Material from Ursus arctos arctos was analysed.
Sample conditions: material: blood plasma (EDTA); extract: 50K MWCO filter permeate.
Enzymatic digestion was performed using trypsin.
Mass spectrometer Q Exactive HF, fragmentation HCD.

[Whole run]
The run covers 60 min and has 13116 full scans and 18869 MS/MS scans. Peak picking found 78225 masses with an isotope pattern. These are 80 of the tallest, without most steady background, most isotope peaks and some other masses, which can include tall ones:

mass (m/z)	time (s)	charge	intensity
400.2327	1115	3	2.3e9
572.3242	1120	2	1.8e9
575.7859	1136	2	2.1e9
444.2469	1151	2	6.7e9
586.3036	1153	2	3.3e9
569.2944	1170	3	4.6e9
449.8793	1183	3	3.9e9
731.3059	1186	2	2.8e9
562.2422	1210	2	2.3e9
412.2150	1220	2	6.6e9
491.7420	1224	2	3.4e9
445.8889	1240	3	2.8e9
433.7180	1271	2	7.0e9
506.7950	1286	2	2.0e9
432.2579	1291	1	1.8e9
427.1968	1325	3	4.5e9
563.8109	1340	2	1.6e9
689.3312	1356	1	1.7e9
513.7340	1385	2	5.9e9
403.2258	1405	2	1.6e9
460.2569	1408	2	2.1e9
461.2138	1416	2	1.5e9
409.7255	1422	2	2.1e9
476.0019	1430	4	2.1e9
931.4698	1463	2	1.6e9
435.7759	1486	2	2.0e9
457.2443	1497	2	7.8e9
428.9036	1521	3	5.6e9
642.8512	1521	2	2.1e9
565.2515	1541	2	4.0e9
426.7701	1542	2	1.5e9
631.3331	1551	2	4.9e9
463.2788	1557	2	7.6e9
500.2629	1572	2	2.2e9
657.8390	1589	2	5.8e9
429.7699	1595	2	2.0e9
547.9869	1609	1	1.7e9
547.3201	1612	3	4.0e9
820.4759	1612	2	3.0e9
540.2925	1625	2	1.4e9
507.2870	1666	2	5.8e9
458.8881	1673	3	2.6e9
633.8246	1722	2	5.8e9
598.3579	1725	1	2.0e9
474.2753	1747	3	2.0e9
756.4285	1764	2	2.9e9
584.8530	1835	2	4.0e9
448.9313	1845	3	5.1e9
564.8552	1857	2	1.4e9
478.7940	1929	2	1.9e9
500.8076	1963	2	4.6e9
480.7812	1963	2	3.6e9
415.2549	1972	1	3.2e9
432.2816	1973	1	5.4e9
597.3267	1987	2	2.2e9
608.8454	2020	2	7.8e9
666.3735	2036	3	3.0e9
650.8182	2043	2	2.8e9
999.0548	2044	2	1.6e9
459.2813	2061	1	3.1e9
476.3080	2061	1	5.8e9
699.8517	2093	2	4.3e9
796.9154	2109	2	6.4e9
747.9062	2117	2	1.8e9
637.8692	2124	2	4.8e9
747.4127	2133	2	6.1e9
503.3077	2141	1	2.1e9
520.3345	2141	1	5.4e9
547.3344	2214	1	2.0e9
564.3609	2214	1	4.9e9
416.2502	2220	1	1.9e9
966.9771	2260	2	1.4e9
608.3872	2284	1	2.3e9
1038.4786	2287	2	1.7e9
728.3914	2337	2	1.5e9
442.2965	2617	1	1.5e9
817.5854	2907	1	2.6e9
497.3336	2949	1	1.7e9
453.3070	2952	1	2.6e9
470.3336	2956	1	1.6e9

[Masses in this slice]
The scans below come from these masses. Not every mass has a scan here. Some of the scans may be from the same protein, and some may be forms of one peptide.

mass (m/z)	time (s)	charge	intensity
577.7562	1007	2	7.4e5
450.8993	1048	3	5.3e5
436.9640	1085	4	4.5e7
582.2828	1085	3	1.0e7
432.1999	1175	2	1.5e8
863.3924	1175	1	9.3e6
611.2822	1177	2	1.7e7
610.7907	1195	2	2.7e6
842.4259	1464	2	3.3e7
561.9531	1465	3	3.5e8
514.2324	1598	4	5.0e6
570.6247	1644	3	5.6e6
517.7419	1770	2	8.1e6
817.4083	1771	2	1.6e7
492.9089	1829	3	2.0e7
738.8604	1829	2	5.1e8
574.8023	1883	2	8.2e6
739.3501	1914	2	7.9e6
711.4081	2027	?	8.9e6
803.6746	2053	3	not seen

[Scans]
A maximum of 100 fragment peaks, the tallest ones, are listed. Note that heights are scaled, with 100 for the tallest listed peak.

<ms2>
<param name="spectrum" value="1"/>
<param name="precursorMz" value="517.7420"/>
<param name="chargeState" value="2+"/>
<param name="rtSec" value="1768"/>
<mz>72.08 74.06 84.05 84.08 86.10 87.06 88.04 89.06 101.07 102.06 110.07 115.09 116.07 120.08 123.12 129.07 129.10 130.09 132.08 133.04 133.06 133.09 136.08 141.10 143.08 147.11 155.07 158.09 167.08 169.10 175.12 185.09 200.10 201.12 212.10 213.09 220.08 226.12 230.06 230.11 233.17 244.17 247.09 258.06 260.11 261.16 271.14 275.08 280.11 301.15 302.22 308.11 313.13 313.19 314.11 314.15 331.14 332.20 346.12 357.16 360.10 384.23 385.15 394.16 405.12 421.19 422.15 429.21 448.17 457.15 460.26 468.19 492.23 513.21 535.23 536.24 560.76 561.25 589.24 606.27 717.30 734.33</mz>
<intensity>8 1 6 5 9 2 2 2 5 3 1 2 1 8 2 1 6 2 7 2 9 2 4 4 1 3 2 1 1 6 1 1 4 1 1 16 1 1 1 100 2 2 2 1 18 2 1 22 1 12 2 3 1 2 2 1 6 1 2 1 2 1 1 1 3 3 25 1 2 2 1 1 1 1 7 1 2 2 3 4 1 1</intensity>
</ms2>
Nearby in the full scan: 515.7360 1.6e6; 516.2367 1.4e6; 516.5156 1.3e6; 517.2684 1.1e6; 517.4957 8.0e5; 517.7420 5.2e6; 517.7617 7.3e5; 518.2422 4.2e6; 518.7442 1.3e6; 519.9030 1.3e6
ID: NC(+57.02)FLAQAPN (high, 99%)
Source protein: Serotransferrin (TF, A0A452RUE7, Ursus americanus)
Explained peaks: 133.06 y1; 230.11 y2; 301.15 y3; 429.21 y4; 275.08 b2; 422.15 b3; 535.23 b4; 606.27 b5; 734.33 b6; 212.10 y2-H2O; 213.09 y2-NH3; 258.06 b2-NH3; 405.12 b3-NH3; 589.24 b5-NH3; 717.30 b6-NH3; 87.06 a1; 247.09 a2; 394.16 a3; 141.10 internal AP-CO; 169.10 internal AP; 200.10 internal AQ; 233.17 internal FL-CO; 261.16 internal FL; 271.14 internal AQA; 280.11 internal C(+57.02)F-CO; 308.11 internal C(+57.02)F; 313.19 internal LAQ; 332.20 internal FLA; 384.23 internal LAQA; 421.19 internal C(+57.02)FL; 460.26 internal FLAQ; 492.23 internal C(+57.02)FLA; 84.05 Imm-Q-NH3; 86.10 Imm-L/I; 101.07 Imm-Q; 120.08 Imm-F; 133.04 Imm-C(cam)

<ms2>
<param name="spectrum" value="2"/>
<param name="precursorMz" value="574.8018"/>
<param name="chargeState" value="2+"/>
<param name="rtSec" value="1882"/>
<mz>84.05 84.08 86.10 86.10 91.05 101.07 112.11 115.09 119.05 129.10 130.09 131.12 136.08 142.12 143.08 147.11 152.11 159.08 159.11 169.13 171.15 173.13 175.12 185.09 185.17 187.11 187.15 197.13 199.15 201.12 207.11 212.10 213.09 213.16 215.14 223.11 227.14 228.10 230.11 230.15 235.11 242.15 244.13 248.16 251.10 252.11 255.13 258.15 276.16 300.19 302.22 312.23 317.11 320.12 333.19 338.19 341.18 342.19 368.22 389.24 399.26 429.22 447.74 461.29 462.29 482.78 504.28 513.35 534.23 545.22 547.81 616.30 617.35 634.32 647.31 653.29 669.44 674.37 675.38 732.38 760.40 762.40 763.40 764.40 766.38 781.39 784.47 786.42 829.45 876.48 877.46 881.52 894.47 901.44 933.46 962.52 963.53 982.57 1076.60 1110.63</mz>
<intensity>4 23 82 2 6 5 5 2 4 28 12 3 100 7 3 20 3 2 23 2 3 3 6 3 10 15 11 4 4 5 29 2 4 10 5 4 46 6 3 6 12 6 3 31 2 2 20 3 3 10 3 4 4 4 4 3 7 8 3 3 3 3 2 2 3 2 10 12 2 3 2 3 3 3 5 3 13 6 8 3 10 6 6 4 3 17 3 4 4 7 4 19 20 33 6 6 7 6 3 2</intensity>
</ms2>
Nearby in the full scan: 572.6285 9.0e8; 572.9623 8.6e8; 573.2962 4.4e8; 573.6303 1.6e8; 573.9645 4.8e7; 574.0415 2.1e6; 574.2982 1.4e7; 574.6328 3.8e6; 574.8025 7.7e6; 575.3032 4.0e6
ID: (+26.02)-DLLFRDDTK (medium, 75%)
Source protein: Serotransferrin (TF, A0A452RUE7, Ursus americanus), if the peptide is right
Explained peaks: 147.11 y1; 248.16 y2; 634.32 y5; 781.39 y6; 894.47 y7; 447.74 y7 2+; 504.28 y8 2+; 255.13 b2; 368.22 b3; 786.42 b6; 901.44 b7; 129.10 y1-H2O; 130.09 y1-NH3; 230.15 y2-H2O; 616.30 y5-H2O; 227.14 a2; 534.23 internal FRDD; 84.08 Imm-K-NH3; 86.10 Imm-L/I

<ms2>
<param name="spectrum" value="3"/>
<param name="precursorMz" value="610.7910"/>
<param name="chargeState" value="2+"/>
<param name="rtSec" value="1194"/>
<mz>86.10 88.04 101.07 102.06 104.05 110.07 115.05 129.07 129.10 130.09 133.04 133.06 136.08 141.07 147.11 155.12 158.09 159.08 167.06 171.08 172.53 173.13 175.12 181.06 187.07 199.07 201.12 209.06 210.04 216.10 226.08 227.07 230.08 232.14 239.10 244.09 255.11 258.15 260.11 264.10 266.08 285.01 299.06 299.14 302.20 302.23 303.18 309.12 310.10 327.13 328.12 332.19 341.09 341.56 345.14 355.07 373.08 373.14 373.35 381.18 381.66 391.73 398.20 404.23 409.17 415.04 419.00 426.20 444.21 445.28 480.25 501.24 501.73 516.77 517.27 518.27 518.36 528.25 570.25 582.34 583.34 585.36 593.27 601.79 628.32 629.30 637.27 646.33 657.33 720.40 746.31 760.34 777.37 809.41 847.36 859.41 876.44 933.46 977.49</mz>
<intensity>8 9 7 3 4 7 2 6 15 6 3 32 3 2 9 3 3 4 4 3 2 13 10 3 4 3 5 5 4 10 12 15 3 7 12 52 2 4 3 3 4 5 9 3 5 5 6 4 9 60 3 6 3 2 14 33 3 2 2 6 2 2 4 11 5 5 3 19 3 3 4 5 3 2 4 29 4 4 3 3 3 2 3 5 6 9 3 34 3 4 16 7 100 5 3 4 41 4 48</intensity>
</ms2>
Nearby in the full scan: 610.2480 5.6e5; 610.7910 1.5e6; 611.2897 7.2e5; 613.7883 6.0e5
ID: DQTVMQNTAGR (high, 99%)
Source protein: Serotransferrin (TF, A0A452RUE7, Ursus americanus)
Explained peaks: 175.12 y1; 232.14 y2; 303.18 y3; 404.23 y4; 518.27 y5; 646.33 y6; 777.37 y7; 876.44 y8; 977.49 y9; 244.09 b2; 345.14 b3; 444.21 b4; 158.09 y1-NH3; 501.24 y5-NH3; 628.32 y6-H2O; 629.30 y6-NH3; 760.34 y7-NH3; 859.41 y8-NH3; 226.08 b2-H2O; 227.07 b2-NH3; 327.13 b3-H2O; 328.12 b3-NH3; 426.20 b4-H2O; 88.04 a1; 216.10 a2; 601.79 precursor-H2O 2+; 129.07 internal AG; 173.13 internal TV-CO; 201.12 internal TV; 260.11 internal MQ; 101.07 Imm-Q; 104.05 Imm-M

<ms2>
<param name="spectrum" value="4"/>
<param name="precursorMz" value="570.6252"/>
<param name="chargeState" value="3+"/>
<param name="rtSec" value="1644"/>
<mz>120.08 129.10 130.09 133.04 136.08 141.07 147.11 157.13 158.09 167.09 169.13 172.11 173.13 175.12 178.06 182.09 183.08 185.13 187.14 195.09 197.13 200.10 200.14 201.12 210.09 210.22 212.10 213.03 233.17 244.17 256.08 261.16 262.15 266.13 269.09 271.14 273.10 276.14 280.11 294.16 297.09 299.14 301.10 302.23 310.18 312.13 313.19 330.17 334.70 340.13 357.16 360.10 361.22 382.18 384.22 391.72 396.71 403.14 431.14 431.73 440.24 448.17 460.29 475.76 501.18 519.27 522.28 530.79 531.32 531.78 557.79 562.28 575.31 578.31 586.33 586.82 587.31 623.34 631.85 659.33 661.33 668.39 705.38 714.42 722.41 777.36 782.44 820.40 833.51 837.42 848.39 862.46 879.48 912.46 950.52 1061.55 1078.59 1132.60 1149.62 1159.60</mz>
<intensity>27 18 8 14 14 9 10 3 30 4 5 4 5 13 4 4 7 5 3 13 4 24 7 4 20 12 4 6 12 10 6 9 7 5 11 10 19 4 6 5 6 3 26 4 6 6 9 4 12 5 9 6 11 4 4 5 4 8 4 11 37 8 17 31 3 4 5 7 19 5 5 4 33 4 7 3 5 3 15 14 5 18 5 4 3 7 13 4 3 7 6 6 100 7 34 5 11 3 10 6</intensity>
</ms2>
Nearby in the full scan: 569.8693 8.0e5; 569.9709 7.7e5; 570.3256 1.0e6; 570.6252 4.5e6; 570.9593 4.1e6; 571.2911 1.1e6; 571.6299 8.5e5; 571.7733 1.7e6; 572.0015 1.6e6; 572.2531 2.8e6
ID: (+26.02)-NC(+57.02)FLAQAPNHAVVSR (fairly high, 90%)
Source protein: Serotransferrin (TF, A0A452RUE7, Ursus americanus)
Explained peaks: 175.12 y1; 262.15 y2; 361.22 y3; 460.29 y4; 531.32 y5; 668.39 y6; 334.70 y6 2+; 782.44 y7; 391.72 y7 2+; 879.48 y8; 440.24 y8 2+; 950.52 y9; 475.76 y9 2+; 1078.59 y10; 1149.62 y11; 575.31 y11 2+; 631.85 y12 2+; 705.38 y13 2+; 141.07 b1; 301.10 b2; 448.17 b3; 158.09 y1-NH3; 172.11 y3-H2O 2+; 862.46 y8-NH3; 431.73 y8-NH3 2+; 1061.55 y10-NH3; 530.79 y10-H2O 2+; 1132.60 y11-NH3; 623.34 y12-NH3 2+; 431.14 b3-NH3; 273.10 a2; 157.13 internal LA-CO; 185.13 internal LA; 200.10 internal AQ; 212.10 internal PN; 233.17 internal FL-CO; 261.16 internal FL; 271.14 internal AQA; 313.19 internal LAQ; 384.22 internal LAQA; 120.08 Imm-F; 133.04 Imm-C(cam)

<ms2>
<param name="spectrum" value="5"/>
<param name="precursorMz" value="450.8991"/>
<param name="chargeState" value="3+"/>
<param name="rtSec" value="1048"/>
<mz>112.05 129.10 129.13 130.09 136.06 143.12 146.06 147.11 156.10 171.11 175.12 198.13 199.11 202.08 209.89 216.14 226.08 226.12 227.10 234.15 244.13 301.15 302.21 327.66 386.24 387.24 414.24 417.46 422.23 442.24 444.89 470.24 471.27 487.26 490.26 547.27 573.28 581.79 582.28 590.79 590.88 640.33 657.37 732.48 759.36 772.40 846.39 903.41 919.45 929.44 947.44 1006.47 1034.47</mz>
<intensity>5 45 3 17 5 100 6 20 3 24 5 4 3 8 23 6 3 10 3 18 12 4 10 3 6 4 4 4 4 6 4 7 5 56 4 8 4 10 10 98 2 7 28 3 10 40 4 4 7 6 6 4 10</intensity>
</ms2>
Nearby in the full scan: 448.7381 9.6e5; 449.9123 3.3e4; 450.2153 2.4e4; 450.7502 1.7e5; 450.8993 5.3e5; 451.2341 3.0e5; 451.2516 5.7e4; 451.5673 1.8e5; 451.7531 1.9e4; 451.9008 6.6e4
ID: AVSNLRQC(+57.02)STSK (high, 99%)
Source protein: Serotransferrin (TF, A0A452RUE7, Ursus americanus)
Explained peaks: 147.11 y1; 234.15 y2; 422.23 y4; 490.26 y8 2+; 590.79 y10 2+; 640.33 y11 2+; 171.11 b2; 129.10 y1-H2O; 130.09 y1-NH3; 216.14 y2-H2O; 581.79 y10-H2O 2+; 582.28 y10-NH3 2+; 143.12 a2; 444.89 precursor-H2O 3+; 202.08 internal SN; 301.15 internal VSN; 471.27 internal SNLR

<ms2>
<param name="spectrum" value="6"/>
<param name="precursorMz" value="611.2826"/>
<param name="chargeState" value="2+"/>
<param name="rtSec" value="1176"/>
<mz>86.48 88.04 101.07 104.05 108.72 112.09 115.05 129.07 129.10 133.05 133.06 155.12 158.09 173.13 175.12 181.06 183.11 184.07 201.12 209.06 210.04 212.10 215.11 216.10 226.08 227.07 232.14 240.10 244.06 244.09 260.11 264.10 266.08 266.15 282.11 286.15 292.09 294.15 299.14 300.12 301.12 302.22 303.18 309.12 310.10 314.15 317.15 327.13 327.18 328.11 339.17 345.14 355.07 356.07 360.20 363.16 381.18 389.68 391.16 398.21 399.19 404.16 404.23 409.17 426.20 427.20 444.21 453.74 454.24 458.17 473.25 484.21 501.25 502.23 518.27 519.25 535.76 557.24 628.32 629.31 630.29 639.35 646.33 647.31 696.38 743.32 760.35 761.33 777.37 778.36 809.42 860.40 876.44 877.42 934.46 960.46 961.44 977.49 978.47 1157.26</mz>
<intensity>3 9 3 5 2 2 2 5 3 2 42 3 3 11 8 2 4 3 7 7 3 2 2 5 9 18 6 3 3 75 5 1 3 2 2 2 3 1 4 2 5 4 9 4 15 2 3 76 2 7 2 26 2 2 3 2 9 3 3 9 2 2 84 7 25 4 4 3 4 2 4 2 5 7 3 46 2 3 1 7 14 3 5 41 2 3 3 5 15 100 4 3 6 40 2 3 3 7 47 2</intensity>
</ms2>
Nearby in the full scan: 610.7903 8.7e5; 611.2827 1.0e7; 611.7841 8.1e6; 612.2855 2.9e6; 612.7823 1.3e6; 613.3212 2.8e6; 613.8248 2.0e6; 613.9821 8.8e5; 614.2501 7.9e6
Relative to scan 3, the neutral mass is about 0.98 Da heavier. Recurring here: that scan's b2, b3, b4, y1, y2, y3 and y4. Shifted by that mass: scan 3's y5 to 519.25, y6 to 647.31, y7 to 778.36, y8 to 877.42, y9 to 978.47.
ID: DQTVMQN(+0.98)TAGR (high, 99%)
Source protein: Serotransferrin (TF, A0A452RUE7, Ursus americanus)
Explained peaks: 175.12 y1; 232.14 y2; 303.18 y3; 404.23 y4; 519.25 y5; 647.31 y6; 778.36 y7; 389.68 y7 2+; 877.42 y8; 978.47 y9; 244.09 b2; 345.14 b3; 444.21 b4; 158.09 y1-NH3; 215.11 y2-NH3; 286.15 y3-NH3; 501.25 y5-H2O; 502.23 y5-NH3; 629.31 y6-H2O; 630.29 y6-NH3; 760.35 y7-H2O; 761.33 y7-NH3; 860.40 y8-NH3; 960.46 y9-H2O; 961.44 y9-NH3; 226.08 b2-H2O; 227.07 b2-NH3; 327.13 b3-H2O; 328.11 b3-NH3; 426.20 b4-H2O; 557.24 b5-H2O; 88.04 a1; 216.10 a2; 317.15 a3; 129.07 internal AG; 173.13 internal TV-CO; 183.11 internal TV-H2O; 201.12 internal TV; 260.11 internal MQ; 101.07 Imm-Q; 104.05 Imm-M; 112.09 Imm-R-NH3

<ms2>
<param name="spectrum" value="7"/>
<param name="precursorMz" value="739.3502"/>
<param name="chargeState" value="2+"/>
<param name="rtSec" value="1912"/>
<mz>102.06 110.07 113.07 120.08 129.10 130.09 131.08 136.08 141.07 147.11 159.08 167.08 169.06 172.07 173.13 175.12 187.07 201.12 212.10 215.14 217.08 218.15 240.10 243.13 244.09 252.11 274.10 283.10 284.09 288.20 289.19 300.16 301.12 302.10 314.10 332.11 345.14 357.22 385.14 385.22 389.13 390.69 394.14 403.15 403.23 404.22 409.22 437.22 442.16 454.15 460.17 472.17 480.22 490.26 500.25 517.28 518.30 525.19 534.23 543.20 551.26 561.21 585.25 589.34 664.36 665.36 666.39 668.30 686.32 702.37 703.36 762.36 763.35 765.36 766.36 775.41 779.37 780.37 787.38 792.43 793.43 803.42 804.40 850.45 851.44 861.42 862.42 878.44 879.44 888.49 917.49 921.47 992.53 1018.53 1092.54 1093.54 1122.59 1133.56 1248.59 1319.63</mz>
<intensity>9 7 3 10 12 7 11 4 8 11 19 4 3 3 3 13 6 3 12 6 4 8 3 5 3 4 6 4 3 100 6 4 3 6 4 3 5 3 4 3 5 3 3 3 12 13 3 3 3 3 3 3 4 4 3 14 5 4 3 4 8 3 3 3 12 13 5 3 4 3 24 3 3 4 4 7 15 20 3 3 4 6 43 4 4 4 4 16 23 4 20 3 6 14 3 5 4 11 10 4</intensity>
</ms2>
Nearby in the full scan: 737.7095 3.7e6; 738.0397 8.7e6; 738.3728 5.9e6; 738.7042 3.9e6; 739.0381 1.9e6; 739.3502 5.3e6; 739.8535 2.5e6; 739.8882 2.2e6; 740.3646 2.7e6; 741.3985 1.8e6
ID: ASADDTLTWNN(+0.98)LR (high, 98%)
Source protein: Serotransferrin (TF, A0A452RUE7, Ursus americanus)
Explained peaks: 175.12 y1; 288.20 y2; 403.23 y3; 703.36 y5; 804.40 y6; 917.49 y7; 1018.53 y8; 1133.56 y9; 1248.59 y10; 1319.63 y11; 159.08 b2; 345.14 b4; 460.17 b5; 385.22 y3-H2O; 500.25 y4-NH3; 686.32 y5-NH3; 787.38 y6-NH3; 141.07 b2-H2O; 212.10 b3-H2O; 442.16 b5-H2O; 543.20 b6-H2O; 131.08 a2; 187.07 internal AD; 215.14 internal TL; 217.08 internal DT; 274.10 internal SAD; 302.10 internal ADD; 314.10 internal DDT-H2O; 332.11 internal DDT; 389.13 internal SADD; 403.15 internal ADDT

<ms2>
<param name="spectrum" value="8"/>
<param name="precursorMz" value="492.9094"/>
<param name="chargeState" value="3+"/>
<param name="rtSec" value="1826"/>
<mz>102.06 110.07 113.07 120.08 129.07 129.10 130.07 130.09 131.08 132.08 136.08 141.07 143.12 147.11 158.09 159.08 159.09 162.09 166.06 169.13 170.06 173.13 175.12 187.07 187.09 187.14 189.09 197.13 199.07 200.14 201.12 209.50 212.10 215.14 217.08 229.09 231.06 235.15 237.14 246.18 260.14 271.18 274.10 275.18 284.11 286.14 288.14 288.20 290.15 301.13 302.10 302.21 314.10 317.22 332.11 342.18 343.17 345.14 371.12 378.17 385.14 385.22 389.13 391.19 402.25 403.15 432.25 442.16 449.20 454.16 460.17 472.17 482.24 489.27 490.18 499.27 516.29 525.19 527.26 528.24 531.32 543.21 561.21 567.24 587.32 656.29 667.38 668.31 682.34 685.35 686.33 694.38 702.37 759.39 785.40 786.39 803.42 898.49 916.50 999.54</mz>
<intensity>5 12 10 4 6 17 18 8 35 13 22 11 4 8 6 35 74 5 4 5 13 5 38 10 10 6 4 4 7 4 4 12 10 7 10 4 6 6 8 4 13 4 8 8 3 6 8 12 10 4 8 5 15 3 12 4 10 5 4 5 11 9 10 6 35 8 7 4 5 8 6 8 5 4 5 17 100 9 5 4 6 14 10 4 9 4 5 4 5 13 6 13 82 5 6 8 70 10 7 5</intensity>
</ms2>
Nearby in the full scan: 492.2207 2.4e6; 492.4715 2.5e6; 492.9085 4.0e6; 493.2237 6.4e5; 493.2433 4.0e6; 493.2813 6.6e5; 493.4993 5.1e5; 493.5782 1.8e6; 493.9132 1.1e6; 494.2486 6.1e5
Against scan 7, the neutral mass is about 0.98 Da lighter. Shared peaks include that scan's b2, b4, b5, y1 and y2. Moved by the same mass: scan 7's y3 to 402.25, y5 to 702.37, y6 to 803.42, y7 to 916.50.
ID: ASADDTLTWNNLR (high, 99%)
Source protein: Serotransferrin (TF, A0A452RUE7, Ursus americanus)
Explained peaks: 175.12 y1; 288.20 y2; 402.25 y3; 516.29 y4; 702.37 y5; 803.42 y6; 916.50 y7; 159.08 b2; 345.14 b4; 460.17 b5; 561.21 b6; 158.09 y1-NH3; 271.18 y2-NH3; 385.22 y3-NH3; 499.27 y4-NH3; 685.35 y5-NH3; 343.17 y5-NH3 2+; 785.40 y6-H2O; 786.39 y6-NH3; 898.49 y7-H2O; 999.54 y8-H2O; 141.07 b2-H2O; 212.10 b3-H2O; 442.16 b5-H2O; 543.21 b6-H2O; 656.29 b7-H2O; 131.08 a2; 187.07 internal AD; 187.14 internal TL-CO; 189.09 internal DT-CO; 197.13 internal TL-H2O; 199.07 internal DT-H2O; 215.14 internal TL; 217.08 internal DT; 229.09 internal NN; 231.06 internal DD; 260.14 internal TW-CO; 274.10 internal SAD; 288.14 internal TW; 301.13 internal WN; 302.10 internal ADD; 314.10 internal DDT-H2O; 332.11 internal DDT; 342.18 internal NNL; 389.13 internal SADD; 403.15 internal ADDT; 159.09 Imm-W

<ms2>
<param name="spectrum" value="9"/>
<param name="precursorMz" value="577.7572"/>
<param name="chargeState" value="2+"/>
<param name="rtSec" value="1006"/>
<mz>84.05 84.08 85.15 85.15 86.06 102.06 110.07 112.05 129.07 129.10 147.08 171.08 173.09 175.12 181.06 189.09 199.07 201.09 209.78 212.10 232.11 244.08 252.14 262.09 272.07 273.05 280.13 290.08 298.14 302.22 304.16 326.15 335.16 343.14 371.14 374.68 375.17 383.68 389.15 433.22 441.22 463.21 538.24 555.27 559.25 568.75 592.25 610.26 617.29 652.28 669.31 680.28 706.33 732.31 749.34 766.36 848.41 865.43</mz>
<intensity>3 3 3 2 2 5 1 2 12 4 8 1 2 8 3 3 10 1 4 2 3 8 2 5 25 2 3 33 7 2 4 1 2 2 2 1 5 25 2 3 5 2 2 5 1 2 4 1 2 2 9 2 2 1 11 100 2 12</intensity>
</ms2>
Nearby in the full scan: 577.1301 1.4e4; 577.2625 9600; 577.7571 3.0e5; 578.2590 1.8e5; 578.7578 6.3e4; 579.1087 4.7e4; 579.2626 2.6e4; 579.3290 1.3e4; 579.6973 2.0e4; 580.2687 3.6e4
ID: EC(+57.02)VPNNHER (high, 99%)
Source protein: Serotransferrin (TF, A0A452RUE7, Ursus americanus)
Explained peaks: 175.12 y1; 304.16 y2; 441.22 y3; 555.27 y4; 669.31 y5; 335.16 y5 2+; 766.36 y6; 383.68 y6 2+; 865.43 y7; 433.22 y7 2+; 290.08 b2; 389.15 b3; 538.24 y4-NH3; 652.28 y5-NH3; 749.34 y6-NH3; 374.68 y6-H2O 2+; 375.17 y6-NH3 2+; 848.41 y7-NH3; 272.07 b2-H2O; 371.14 b3-H2O; 102.06 a1; 262.09 a2; 568.75 precursor-H2O 2+; 212.10 internal PN; 326.15 internal PNN; 463.21 internal PNNH; 592.25 internal PNNHE; 84.05 Imm-E-H2O; 110.07 Imm-H

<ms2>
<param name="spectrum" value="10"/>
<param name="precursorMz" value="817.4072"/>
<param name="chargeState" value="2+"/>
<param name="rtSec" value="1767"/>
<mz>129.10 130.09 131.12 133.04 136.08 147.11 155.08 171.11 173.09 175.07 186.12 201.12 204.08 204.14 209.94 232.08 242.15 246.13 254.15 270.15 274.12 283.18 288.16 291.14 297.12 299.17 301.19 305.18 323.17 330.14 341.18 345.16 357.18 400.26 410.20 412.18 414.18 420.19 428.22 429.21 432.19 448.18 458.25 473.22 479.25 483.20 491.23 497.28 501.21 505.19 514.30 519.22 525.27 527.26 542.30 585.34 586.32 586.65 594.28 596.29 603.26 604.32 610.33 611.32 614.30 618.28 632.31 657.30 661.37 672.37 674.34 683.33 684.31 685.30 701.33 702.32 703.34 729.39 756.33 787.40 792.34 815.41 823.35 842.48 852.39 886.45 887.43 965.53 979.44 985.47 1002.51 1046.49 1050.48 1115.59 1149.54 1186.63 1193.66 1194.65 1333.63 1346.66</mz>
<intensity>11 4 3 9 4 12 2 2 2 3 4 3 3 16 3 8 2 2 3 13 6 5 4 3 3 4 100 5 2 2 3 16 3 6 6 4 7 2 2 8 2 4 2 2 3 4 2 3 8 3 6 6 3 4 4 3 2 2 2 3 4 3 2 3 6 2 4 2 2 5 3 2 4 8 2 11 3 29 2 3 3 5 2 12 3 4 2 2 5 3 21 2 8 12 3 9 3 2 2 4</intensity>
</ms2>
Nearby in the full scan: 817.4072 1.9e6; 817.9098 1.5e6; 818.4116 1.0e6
ID: SSLC(+57.02)ALC(+57.02)IGSANVPGK (high, 99%)
Source protein: Serotransferrin (TF, A0A452RUE7, Ursus americanus)
Explained peaks: 147.11 y1; 204.14 y2; 301.19 y3; 400.26 y4; 514.30 y5; 585.34 y6; 672.37 y7; 729.39 y8; 842.48 y9; 1002.51 y10; 1115.59 y11; 1186.63 y12; 1346.66 y13; 175.07 b2; 288.16 b3; 448.18 b4; 519.22 b5; 632.31 b6; 792.34 b7; 1333.63 b13; 129.10 y1-H2O; 130.09 y1-NH3; 186.12 y2-H2O; 283.18 y3-H2O; 497.28 y5-NH3; 985.47 y10-NH3; 270.15 b3-H2O; 501.21 b5-H2O; 614.30 b6-H2O; 420.19 a4; 491.23 a5; 604.32 a6; 155.08 internal PG; 171.11 internal IG; 201.12 internal SL; 204.08 internal C(+57.02)A-CO; 232.08 internal C(+57.02)A; 246.13 internal LC(+57.02)-CO; 254.15 internal VPG; 274.12 internal LC(+57.02); 330.14 internal GSAN; 345.16 internal LC(+57.02)A; 432.19 internal SLC(+57.02)A; 458.25 internal LC(+57.02)AL; 505.19 internal C(+57.02)ALC(+57.02); 133.04 Imm-C(cam)

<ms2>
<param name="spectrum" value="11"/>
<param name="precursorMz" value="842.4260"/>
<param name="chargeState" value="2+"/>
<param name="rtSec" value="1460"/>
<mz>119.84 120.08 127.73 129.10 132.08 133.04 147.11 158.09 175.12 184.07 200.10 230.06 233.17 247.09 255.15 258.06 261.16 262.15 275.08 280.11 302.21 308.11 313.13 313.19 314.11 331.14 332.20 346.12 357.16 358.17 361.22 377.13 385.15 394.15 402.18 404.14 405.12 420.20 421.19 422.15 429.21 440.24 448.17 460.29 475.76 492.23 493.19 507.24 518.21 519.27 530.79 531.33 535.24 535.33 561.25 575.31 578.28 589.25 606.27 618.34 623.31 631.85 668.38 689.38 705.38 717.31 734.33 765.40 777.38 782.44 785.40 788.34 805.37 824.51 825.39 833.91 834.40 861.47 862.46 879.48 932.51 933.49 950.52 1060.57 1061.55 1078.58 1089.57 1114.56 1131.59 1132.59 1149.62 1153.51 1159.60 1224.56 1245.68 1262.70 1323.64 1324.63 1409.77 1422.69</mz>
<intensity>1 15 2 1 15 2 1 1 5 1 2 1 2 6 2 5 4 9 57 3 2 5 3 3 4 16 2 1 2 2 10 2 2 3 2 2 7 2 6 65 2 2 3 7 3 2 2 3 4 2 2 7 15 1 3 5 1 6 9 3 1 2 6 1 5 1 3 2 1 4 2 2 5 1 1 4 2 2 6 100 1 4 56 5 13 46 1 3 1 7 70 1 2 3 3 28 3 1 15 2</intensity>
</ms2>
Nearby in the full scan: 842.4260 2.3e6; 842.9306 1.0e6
Compared with scan 4, this peptide measures about 26.02 Da lighter. Shared peaks include that scan's y8 2+, y9, y9 2+, y10, y11, y11 2+, y12 2+ and y13 2+. Moved by the same mass: scan 4's b2 to 275.08, b3 to 422.15.
ID: NC(+57.02)FLAQAPNHAVVSR (high, 99%)
Source protein: Serotransferrin (TF, A0A452RUE7, Ursus americanus)
Explained peaks: 175.12 y1; 262.15 y2; 361.22 y3; 460.29 y4; 668.38 y6; 879.48 y8; 440.24 y8 2+; 950.52 y9; 475.76 y9 2+; 1078.58 y10; 1149.62 y11; 575.31 y11 2+; 1262.70 y12; 631.85 y12 2+; 1409.77 y13; 705.38 y13 2+; 785.40 y14 2+; 275.08 b2; 422.15 b3; 535.24 b4; 606.27 b5; 734.33 b6; 805.37 b7; 1224.56 b11; 1422.69 b13; 158.09 y1-NH3; 765.40 y7-NH3; 861.47 y8-H2O; 862.46 y8-NH3; 932.51 y9-H2O; 933.49 y9-NH3; 1060.57 y10-H2O; 1061.55 y10-NH3; 530.79 y10-H2O 2+; 1132.59 y11-NH3; 1245.68 y12-NH3; 258.06 b2-NH3; 404.14 b3-H2O; 405.12 b3-NH3; 518.21 b4-NH3; 589.25 b5-NH3; 717.31 b6-NH3; 788.34 b7-NH3; 247.09 a2; 394.15 a3; 507.24 a4; 578.28 a5; 833.91 precursor-NH3 2+; 200.10 internal AQ; 233.17 internal FL-CO; 261.16 internal FL; 280.11 internal C(+57.02)F-CO; 308.11 internal C(+57.02)F; 313.19 internal LAQ; 332.20 internal FLA; 420.20 internal APNH; 421.19 internal C(+57.02)FL; 492.23 internal C(+57.02)FLA; 519.27 internal PNHAV; 618.34 internal PNHAVV; 120.08 Imm-F; 133.04 Imm-C(cam)

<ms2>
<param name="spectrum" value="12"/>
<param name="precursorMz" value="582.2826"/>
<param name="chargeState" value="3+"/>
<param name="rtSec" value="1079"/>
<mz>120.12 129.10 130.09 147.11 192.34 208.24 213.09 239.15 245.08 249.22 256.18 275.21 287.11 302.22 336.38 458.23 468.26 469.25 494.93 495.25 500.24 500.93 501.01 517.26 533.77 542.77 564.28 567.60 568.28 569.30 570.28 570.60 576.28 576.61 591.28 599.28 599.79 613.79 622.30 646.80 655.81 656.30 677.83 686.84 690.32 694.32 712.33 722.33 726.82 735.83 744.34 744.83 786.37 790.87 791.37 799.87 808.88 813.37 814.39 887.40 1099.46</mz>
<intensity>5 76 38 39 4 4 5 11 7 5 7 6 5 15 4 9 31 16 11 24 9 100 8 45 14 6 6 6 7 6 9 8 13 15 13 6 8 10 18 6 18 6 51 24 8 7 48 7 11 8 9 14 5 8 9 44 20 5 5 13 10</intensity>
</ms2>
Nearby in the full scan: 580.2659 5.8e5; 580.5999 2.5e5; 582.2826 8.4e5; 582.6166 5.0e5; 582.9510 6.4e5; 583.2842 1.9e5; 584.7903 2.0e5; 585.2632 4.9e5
ID: EDVRPDTPRDEC(+57.02)KK (high, 99%)
Source protein: Serotransferrin (TF, A0A452RUE7, Ursus americanus)
Explained peaks: 147.11 y1; 275.21 y2; 564.28 y4; 517.26 y8 2+; 500.93 y12 3+; 245.08 b2; 500.24 b4; 712.33 b6; 813.37 b7; 533.77 b9 2+; 591.28 b10 2+; 655.81 b11 2+; 735.83 b12 2+; 799.87 b13 2+; 129.10 y1-H2O; 130.09 y1-NH3; 458.23 y7-NH3 2+; 694.32 b6-H2O; 646.80 b11-H2O 2+; 726.82 b12-H2O 2+; 790.87 b13-H2O 2+; 791.37 b13-NH3 2+; 576.28 precursor-H2O 3+; 576.61 precursor-NH3 3+; 468.26 internal DVRP; 786.37 internal PRDEC(+57.02)K

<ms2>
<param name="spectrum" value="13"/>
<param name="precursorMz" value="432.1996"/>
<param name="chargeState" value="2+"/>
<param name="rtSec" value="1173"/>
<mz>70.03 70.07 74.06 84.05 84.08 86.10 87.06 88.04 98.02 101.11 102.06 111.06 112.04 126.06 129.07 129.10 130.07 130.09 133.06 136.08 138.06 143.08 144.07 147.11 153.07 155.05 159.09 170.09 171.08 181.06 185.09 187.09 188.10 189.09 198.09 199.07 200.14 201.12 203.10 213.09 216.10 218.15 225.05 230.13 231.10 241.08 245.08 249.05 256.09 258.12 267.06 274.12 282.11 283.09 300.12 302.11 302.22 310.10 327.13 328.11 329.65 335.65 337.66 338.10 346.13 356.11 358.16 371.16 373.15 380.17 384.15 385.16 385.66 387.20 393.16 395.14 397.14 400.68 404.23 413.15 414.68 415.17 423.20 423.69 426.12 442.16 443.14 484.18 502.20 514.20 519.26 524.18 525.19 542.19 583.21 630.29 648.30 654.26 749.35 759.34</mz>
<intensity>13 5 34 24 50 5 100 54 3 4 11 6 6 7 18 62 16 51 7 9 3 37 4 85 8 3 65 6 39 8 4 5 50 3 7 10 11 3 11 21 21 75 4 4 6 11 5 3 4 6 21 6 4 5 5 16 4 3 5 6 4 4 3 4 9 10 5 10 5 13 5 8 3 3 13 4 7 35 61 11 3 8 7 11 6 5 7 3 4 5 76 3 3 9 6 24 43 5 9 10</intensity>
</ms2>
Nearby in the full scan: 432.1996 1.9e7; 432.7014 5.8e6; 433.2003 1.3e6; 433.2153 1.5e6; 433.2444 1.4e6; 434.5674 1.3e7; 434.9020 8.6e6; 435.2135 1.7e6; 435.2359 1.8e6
ID: NTEDWAK (high, 99%)
Source protein: Serotransferrin (TF, A0A452RUE7, Ursus americanus)
Explained peaks: 147.11 y1; 218.15 y2; 404.23 y3; 519.26 y4; 648.30 y5; 749.35 y6; 216.10 b2; 129.10 y1-H2O; 130.09 y1-NH3; 200.14 y2-H2O; 201.12 y2-NH3; 387.20 y3-NH3; 630.29 y5-H2O; 198.09 b2-H2O; 199.07 b2-NH3; 327.13 b3-H2O; 328.11 b3-NH3; 442.16 b4-H2O; 443.14 b4-NH3; 87.06 a1; 188.10 a2; 423.20 precursor-H2O 2+; 423.69 precursor-NH3 2+; 203.10 internal TE-CO; 213.09 internal TE-H2O; 230.13 internal WA-CO; 231.10 internal TE; 245.08 internal ED; 258.12 internal WA; 274.12 internal DW-CO; 302.11 internal DW; 346.13 internal TED; 373.15 internal DWA; 74.06 Imm-T; 84.05 Imm-E-H2O; 84.08 Imm-K-NH3; 88.04 Imm-D; 101.11 Imm-K; 102.06 Imm-E; 159.09 Imm-W

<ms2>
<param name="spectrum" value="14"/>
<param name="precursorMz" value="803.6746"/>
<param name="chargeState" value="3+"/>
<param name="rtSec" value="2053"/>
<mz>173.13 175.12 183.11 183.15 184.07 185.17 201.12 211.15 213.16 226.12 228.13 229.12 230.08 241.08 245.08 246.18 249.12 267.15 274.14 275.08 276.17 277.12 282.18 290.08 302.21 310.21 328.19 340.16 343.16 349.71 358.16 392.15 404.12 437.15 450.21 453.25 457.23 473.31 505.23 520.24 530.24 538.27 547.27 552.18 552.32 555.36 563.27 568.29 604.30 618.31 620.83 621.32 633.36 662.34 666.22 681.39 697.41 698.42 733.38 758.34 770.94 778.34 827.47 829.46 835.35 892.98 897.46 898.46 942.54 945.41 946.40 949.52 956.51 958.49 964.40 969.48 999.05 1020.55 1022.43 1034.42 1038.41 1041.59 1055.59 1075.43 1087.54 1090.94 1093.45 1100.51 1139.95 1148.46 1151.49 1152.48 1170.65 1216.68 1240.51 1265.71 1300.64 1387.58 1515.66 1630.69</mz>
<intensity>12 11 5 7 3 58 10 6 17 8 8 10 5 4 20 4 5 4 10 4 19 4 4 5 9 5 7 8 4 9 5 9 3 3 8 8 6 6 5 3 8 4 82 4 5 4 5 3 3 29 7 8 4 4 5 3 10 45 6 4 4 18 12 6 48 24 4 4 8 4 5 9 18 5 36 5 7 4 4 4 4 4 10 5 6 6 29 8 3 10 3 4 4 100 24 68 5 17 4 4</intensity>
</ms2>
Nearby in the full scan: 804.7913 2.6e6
ID: IN(+0.98)NC(+57.02)EFDKFFEEGC(+57.02)APGSMR (fairly high, 85%); alternatively INN(+0.98)C(+57.02)EFDKFFEEGC(+57.02)APGSMR (very low, 10%)
The doubt is over which residue is modified.
Source protein: Serotransferrin (TF, A0A452RUE7, Ursus americanus)
Explained peaks (first sequence): 175.12 y1; 450.21 y4; 547.27 y5; 274.14 y5 2+; 618.31 y6; 778.34 y7; 835.35 y8; 964.40 y9; 1093.45 y10; 1240.51 y11; 1387.58 y12; 1515.66 y13; 758.34 y13 2+; 1630.69 y14; 1090.94 y18 2+; 1148.46 y19 2+; 229.12 b2; 343.16 b3; 1022.43 b8; 530.24 y5-NH3; 946.40 y9-H2O; 1075.43 y10-H2O; 945.41 y16-NH3 2+; 1139.95 y19-NH3 2+; 1151.49 b9-H2O; 1152.48 b9-NH3; 201.12 a2; 226.12 internal APG; 392.15 internal EFD; 404.12 internal NC(+57.02)E; 437.15 internal C(+57.02)EF; 520.24 internal EFDK; 538.27 internal FDKF

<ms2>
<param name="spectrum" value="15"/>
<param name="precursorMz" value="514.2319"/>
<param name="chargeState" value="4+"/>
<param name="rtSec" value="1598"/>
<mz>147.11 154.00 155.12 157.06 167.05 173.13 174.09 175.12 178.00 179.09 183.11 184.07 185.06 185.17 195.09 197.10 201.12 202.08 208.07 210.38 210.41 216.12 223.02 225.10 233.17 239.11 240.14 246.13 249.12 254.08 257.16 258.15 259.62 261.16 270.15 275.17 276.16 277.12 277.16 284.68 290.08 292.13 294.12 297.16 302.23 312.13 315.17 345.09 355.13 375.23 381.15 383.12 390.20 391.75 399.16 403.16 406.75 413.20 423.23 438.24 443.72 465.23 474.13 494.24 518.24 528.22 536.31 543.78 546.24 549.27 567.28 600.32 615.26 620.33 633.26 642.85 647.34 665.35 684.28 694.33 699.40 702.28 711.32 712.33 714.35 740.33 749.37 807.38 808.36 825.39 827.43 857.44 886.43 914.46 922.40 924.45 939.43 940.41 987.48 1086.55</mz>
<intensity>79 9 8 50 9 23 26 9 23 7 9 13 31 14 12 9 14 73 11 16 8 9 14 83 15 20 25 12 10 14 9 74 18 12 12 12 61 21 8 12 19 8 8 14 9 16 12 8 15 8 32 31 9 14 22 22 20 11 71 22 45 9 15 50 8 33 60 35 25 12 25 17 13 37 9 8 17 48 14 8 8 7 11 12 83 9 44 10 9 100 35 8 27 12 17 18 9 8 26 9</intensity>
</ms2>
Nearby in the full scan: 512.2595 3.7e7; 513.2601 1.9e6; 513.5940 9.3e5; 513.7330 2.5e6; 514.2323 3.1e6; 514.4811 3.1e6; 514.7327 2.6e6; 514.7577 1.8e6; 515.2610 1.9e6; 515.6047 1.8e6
ID: unidentified
Seems to contain ions of: NSLFEYQK (2+, m/z 514.76): 147.11 y1; 202.08 b2; 275.17 y2; 315.17 b3; 438.24 y3; 567.28 y4; 714.35 y5; 827.43 y6; 914.46 y7

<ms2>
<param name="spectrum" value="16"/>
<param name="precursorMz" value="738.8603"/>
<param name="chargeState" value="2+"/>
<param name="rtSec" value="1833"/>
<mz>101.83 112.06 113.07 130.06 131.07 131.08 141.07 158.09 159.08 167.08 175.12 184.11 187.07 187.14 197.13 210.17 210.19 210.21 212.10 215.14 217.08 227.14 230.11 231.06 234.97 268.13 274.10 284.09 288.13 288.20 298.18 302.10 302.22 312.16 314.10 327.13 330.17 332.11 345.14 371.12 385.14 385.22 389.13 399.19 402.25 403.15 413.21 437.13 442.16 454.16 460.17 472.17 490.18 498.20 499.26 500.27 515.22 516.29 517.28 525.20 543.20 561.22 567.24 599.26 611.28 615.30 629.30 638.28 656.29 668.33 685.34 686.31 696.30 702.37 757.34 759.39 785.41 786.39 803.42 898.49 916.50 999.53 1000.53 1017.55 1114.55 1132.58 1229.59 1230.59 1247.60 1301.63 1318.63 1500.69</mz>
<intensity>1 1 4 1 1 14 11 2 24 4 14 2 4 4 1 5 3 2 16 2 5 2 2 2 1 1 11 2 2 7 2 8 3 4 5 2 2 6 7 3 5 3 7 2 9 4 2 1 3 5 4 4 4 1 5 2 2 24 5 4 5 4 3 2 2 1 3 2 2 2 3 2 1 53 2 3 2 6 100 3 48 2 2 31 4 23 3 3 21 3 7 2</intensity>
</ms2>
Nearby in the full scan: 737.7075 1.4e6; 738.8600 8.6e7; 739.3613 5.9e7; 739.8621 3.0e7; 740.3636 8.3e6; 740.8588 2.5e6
Same neutral mass as scan 8, at another charge and at about the same time. Shared peaks include that scan's b6, y1, y2, y3, y4, y5, y6 and y7.
ID: ASADDTLTWNNLR (high, 99%)
Source protein: Serotransferrin (TF, A0A452RUE7, Ursus americanus)
Explained peaks: 175.12 y1; 288.20 y2; 402.25 y3; 516.29 y4; 702.37 y5; 803.42 y6; 916.50 y7; 1017.55 y8; 1132.58 y9; 1247.60 y10; 1318.63 y11; 159.08 b2; 230.11 b3; 345.14 b4; 460.17 b5; 561.22 b6; 158.09 y1-NH3; 385.22 y3-NH3; 499.26 y4-NH3; 685.34 y5-NH3; 785.41 y6-H2O; 786.39 y6-NH3; 898.49 y7-H2O; 1000.53 y8-NH3; 500.27 y8-H2O 2+; 1229.59 y10-H2O; 615.30 y10-H2O 2+; 141.07 b2-H2O; 212.10 b3-H2O; 327.13 b4-H2O; 442.16 b5-H2O; 543.20 b6-H2O; 656.29 b7-H2O; 757.34 b8-H2O; 131.08 a2; 187.07 internal AD; 187.14 internal TL-CO; 197.13 internal TL-H2O; 215.14 internal TL; 217.08 internal DT; 231.06 internal DD; 274.10 internal SAD; 288.13 internal TW; 302.10 internal ADD; 312.16 internal DTL-H2O; 314.10 internal DDT-H2O; 330.17 internal DTL; 332.11 internal DDT; 389.13 internal SADD; 403.15 internal ADDT; 1230.59 y10-H2O isotope

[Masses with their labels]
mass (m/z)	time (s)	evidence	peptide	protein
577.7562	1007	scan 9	EC(+57.02)VPNNHER	Serotransferrin (A0A452RUE7)
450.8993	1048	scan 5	AVSNLRQC(+57.02)STSK	Serotransferrin (A0A452RUE7)
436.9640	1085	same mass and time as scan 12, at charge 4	EDVRPDTPRDEC(+57.02)KK	Serotransferrin (A0A452RUE7)
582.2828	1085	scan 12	EDVRPDTPRDEC(+57.02)KK	Serotransferrin (A0A452RUE7)
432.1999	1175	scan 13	NTEDWAK	Serotransferrin (A0A452RUE7)
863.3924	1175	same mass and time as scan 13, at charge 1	NTEDWAK	Serotransferrin (A0A452RUE7)
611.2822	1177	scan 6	DQTVMQN(+0.98)TAGR	Serotransferrin (A0A452RUE7)
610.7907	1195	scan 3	DQTVMQNTAGR	Serotransferrin (A0A452RUE7)
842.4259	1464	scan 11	NC(+57.02)FLAQAPNHAVVSR	Serotransferrin (A0A452RUE7)
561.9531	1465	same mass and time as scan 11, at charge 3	NC(+57.02)FLAQAPNHAVVSR	Serotransferrin (A0A452RUE7)
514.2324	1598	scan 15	unlabelled	-
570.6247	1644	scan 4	(+26.02)-NC(+57.02)FLAQAPNHAVVSR	Serotransferrin (A0A452RUE7)
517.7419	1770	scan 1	NC(+57.02)FLAQAPN	Serotransferrin (A0A452RUE7)
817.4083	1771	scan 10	SSLC(+57.02)ALC(+57.02)IGSANVPGK	Serotransferrin (A0A452RUE7)
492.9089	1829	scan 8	ASADDTLTWNNLR	Serotransferrin (A0A452RUE7)
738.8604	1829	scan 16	ASADDTLTWNNLR	Serotransferrin (A0A452RUE7)
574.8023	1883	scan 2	(+26.02)-DLLFRDDTK (uncertain)	Serotransferrin (A0A452RUE7), if the peptide is right
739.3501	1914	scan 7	ASADDTLTWNN(+0.98)LR	Serotransferrin (A0A452RUE7)
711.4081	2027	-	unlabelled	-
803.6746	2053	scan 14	IN(+0.98)NC(+57.02)EFDKFFEEGC(+57.02)APGSMR (site uncertain)	Serotransferrin (A0A452RUE7)

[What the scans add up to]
- Scans 1, 3, 4, 5, 6, 7, 8, 9, 10, 11, 12, 13, 14 and 16: 10 peptides of Serotransferrin (TF, A0A452RUE7, Ursus americanus). These scans cover residues 353-366, 460-472, 498-517, 519-543, 565-582, 606-620 and 688-699 of its 709 residues. Scan 2 may belong here too.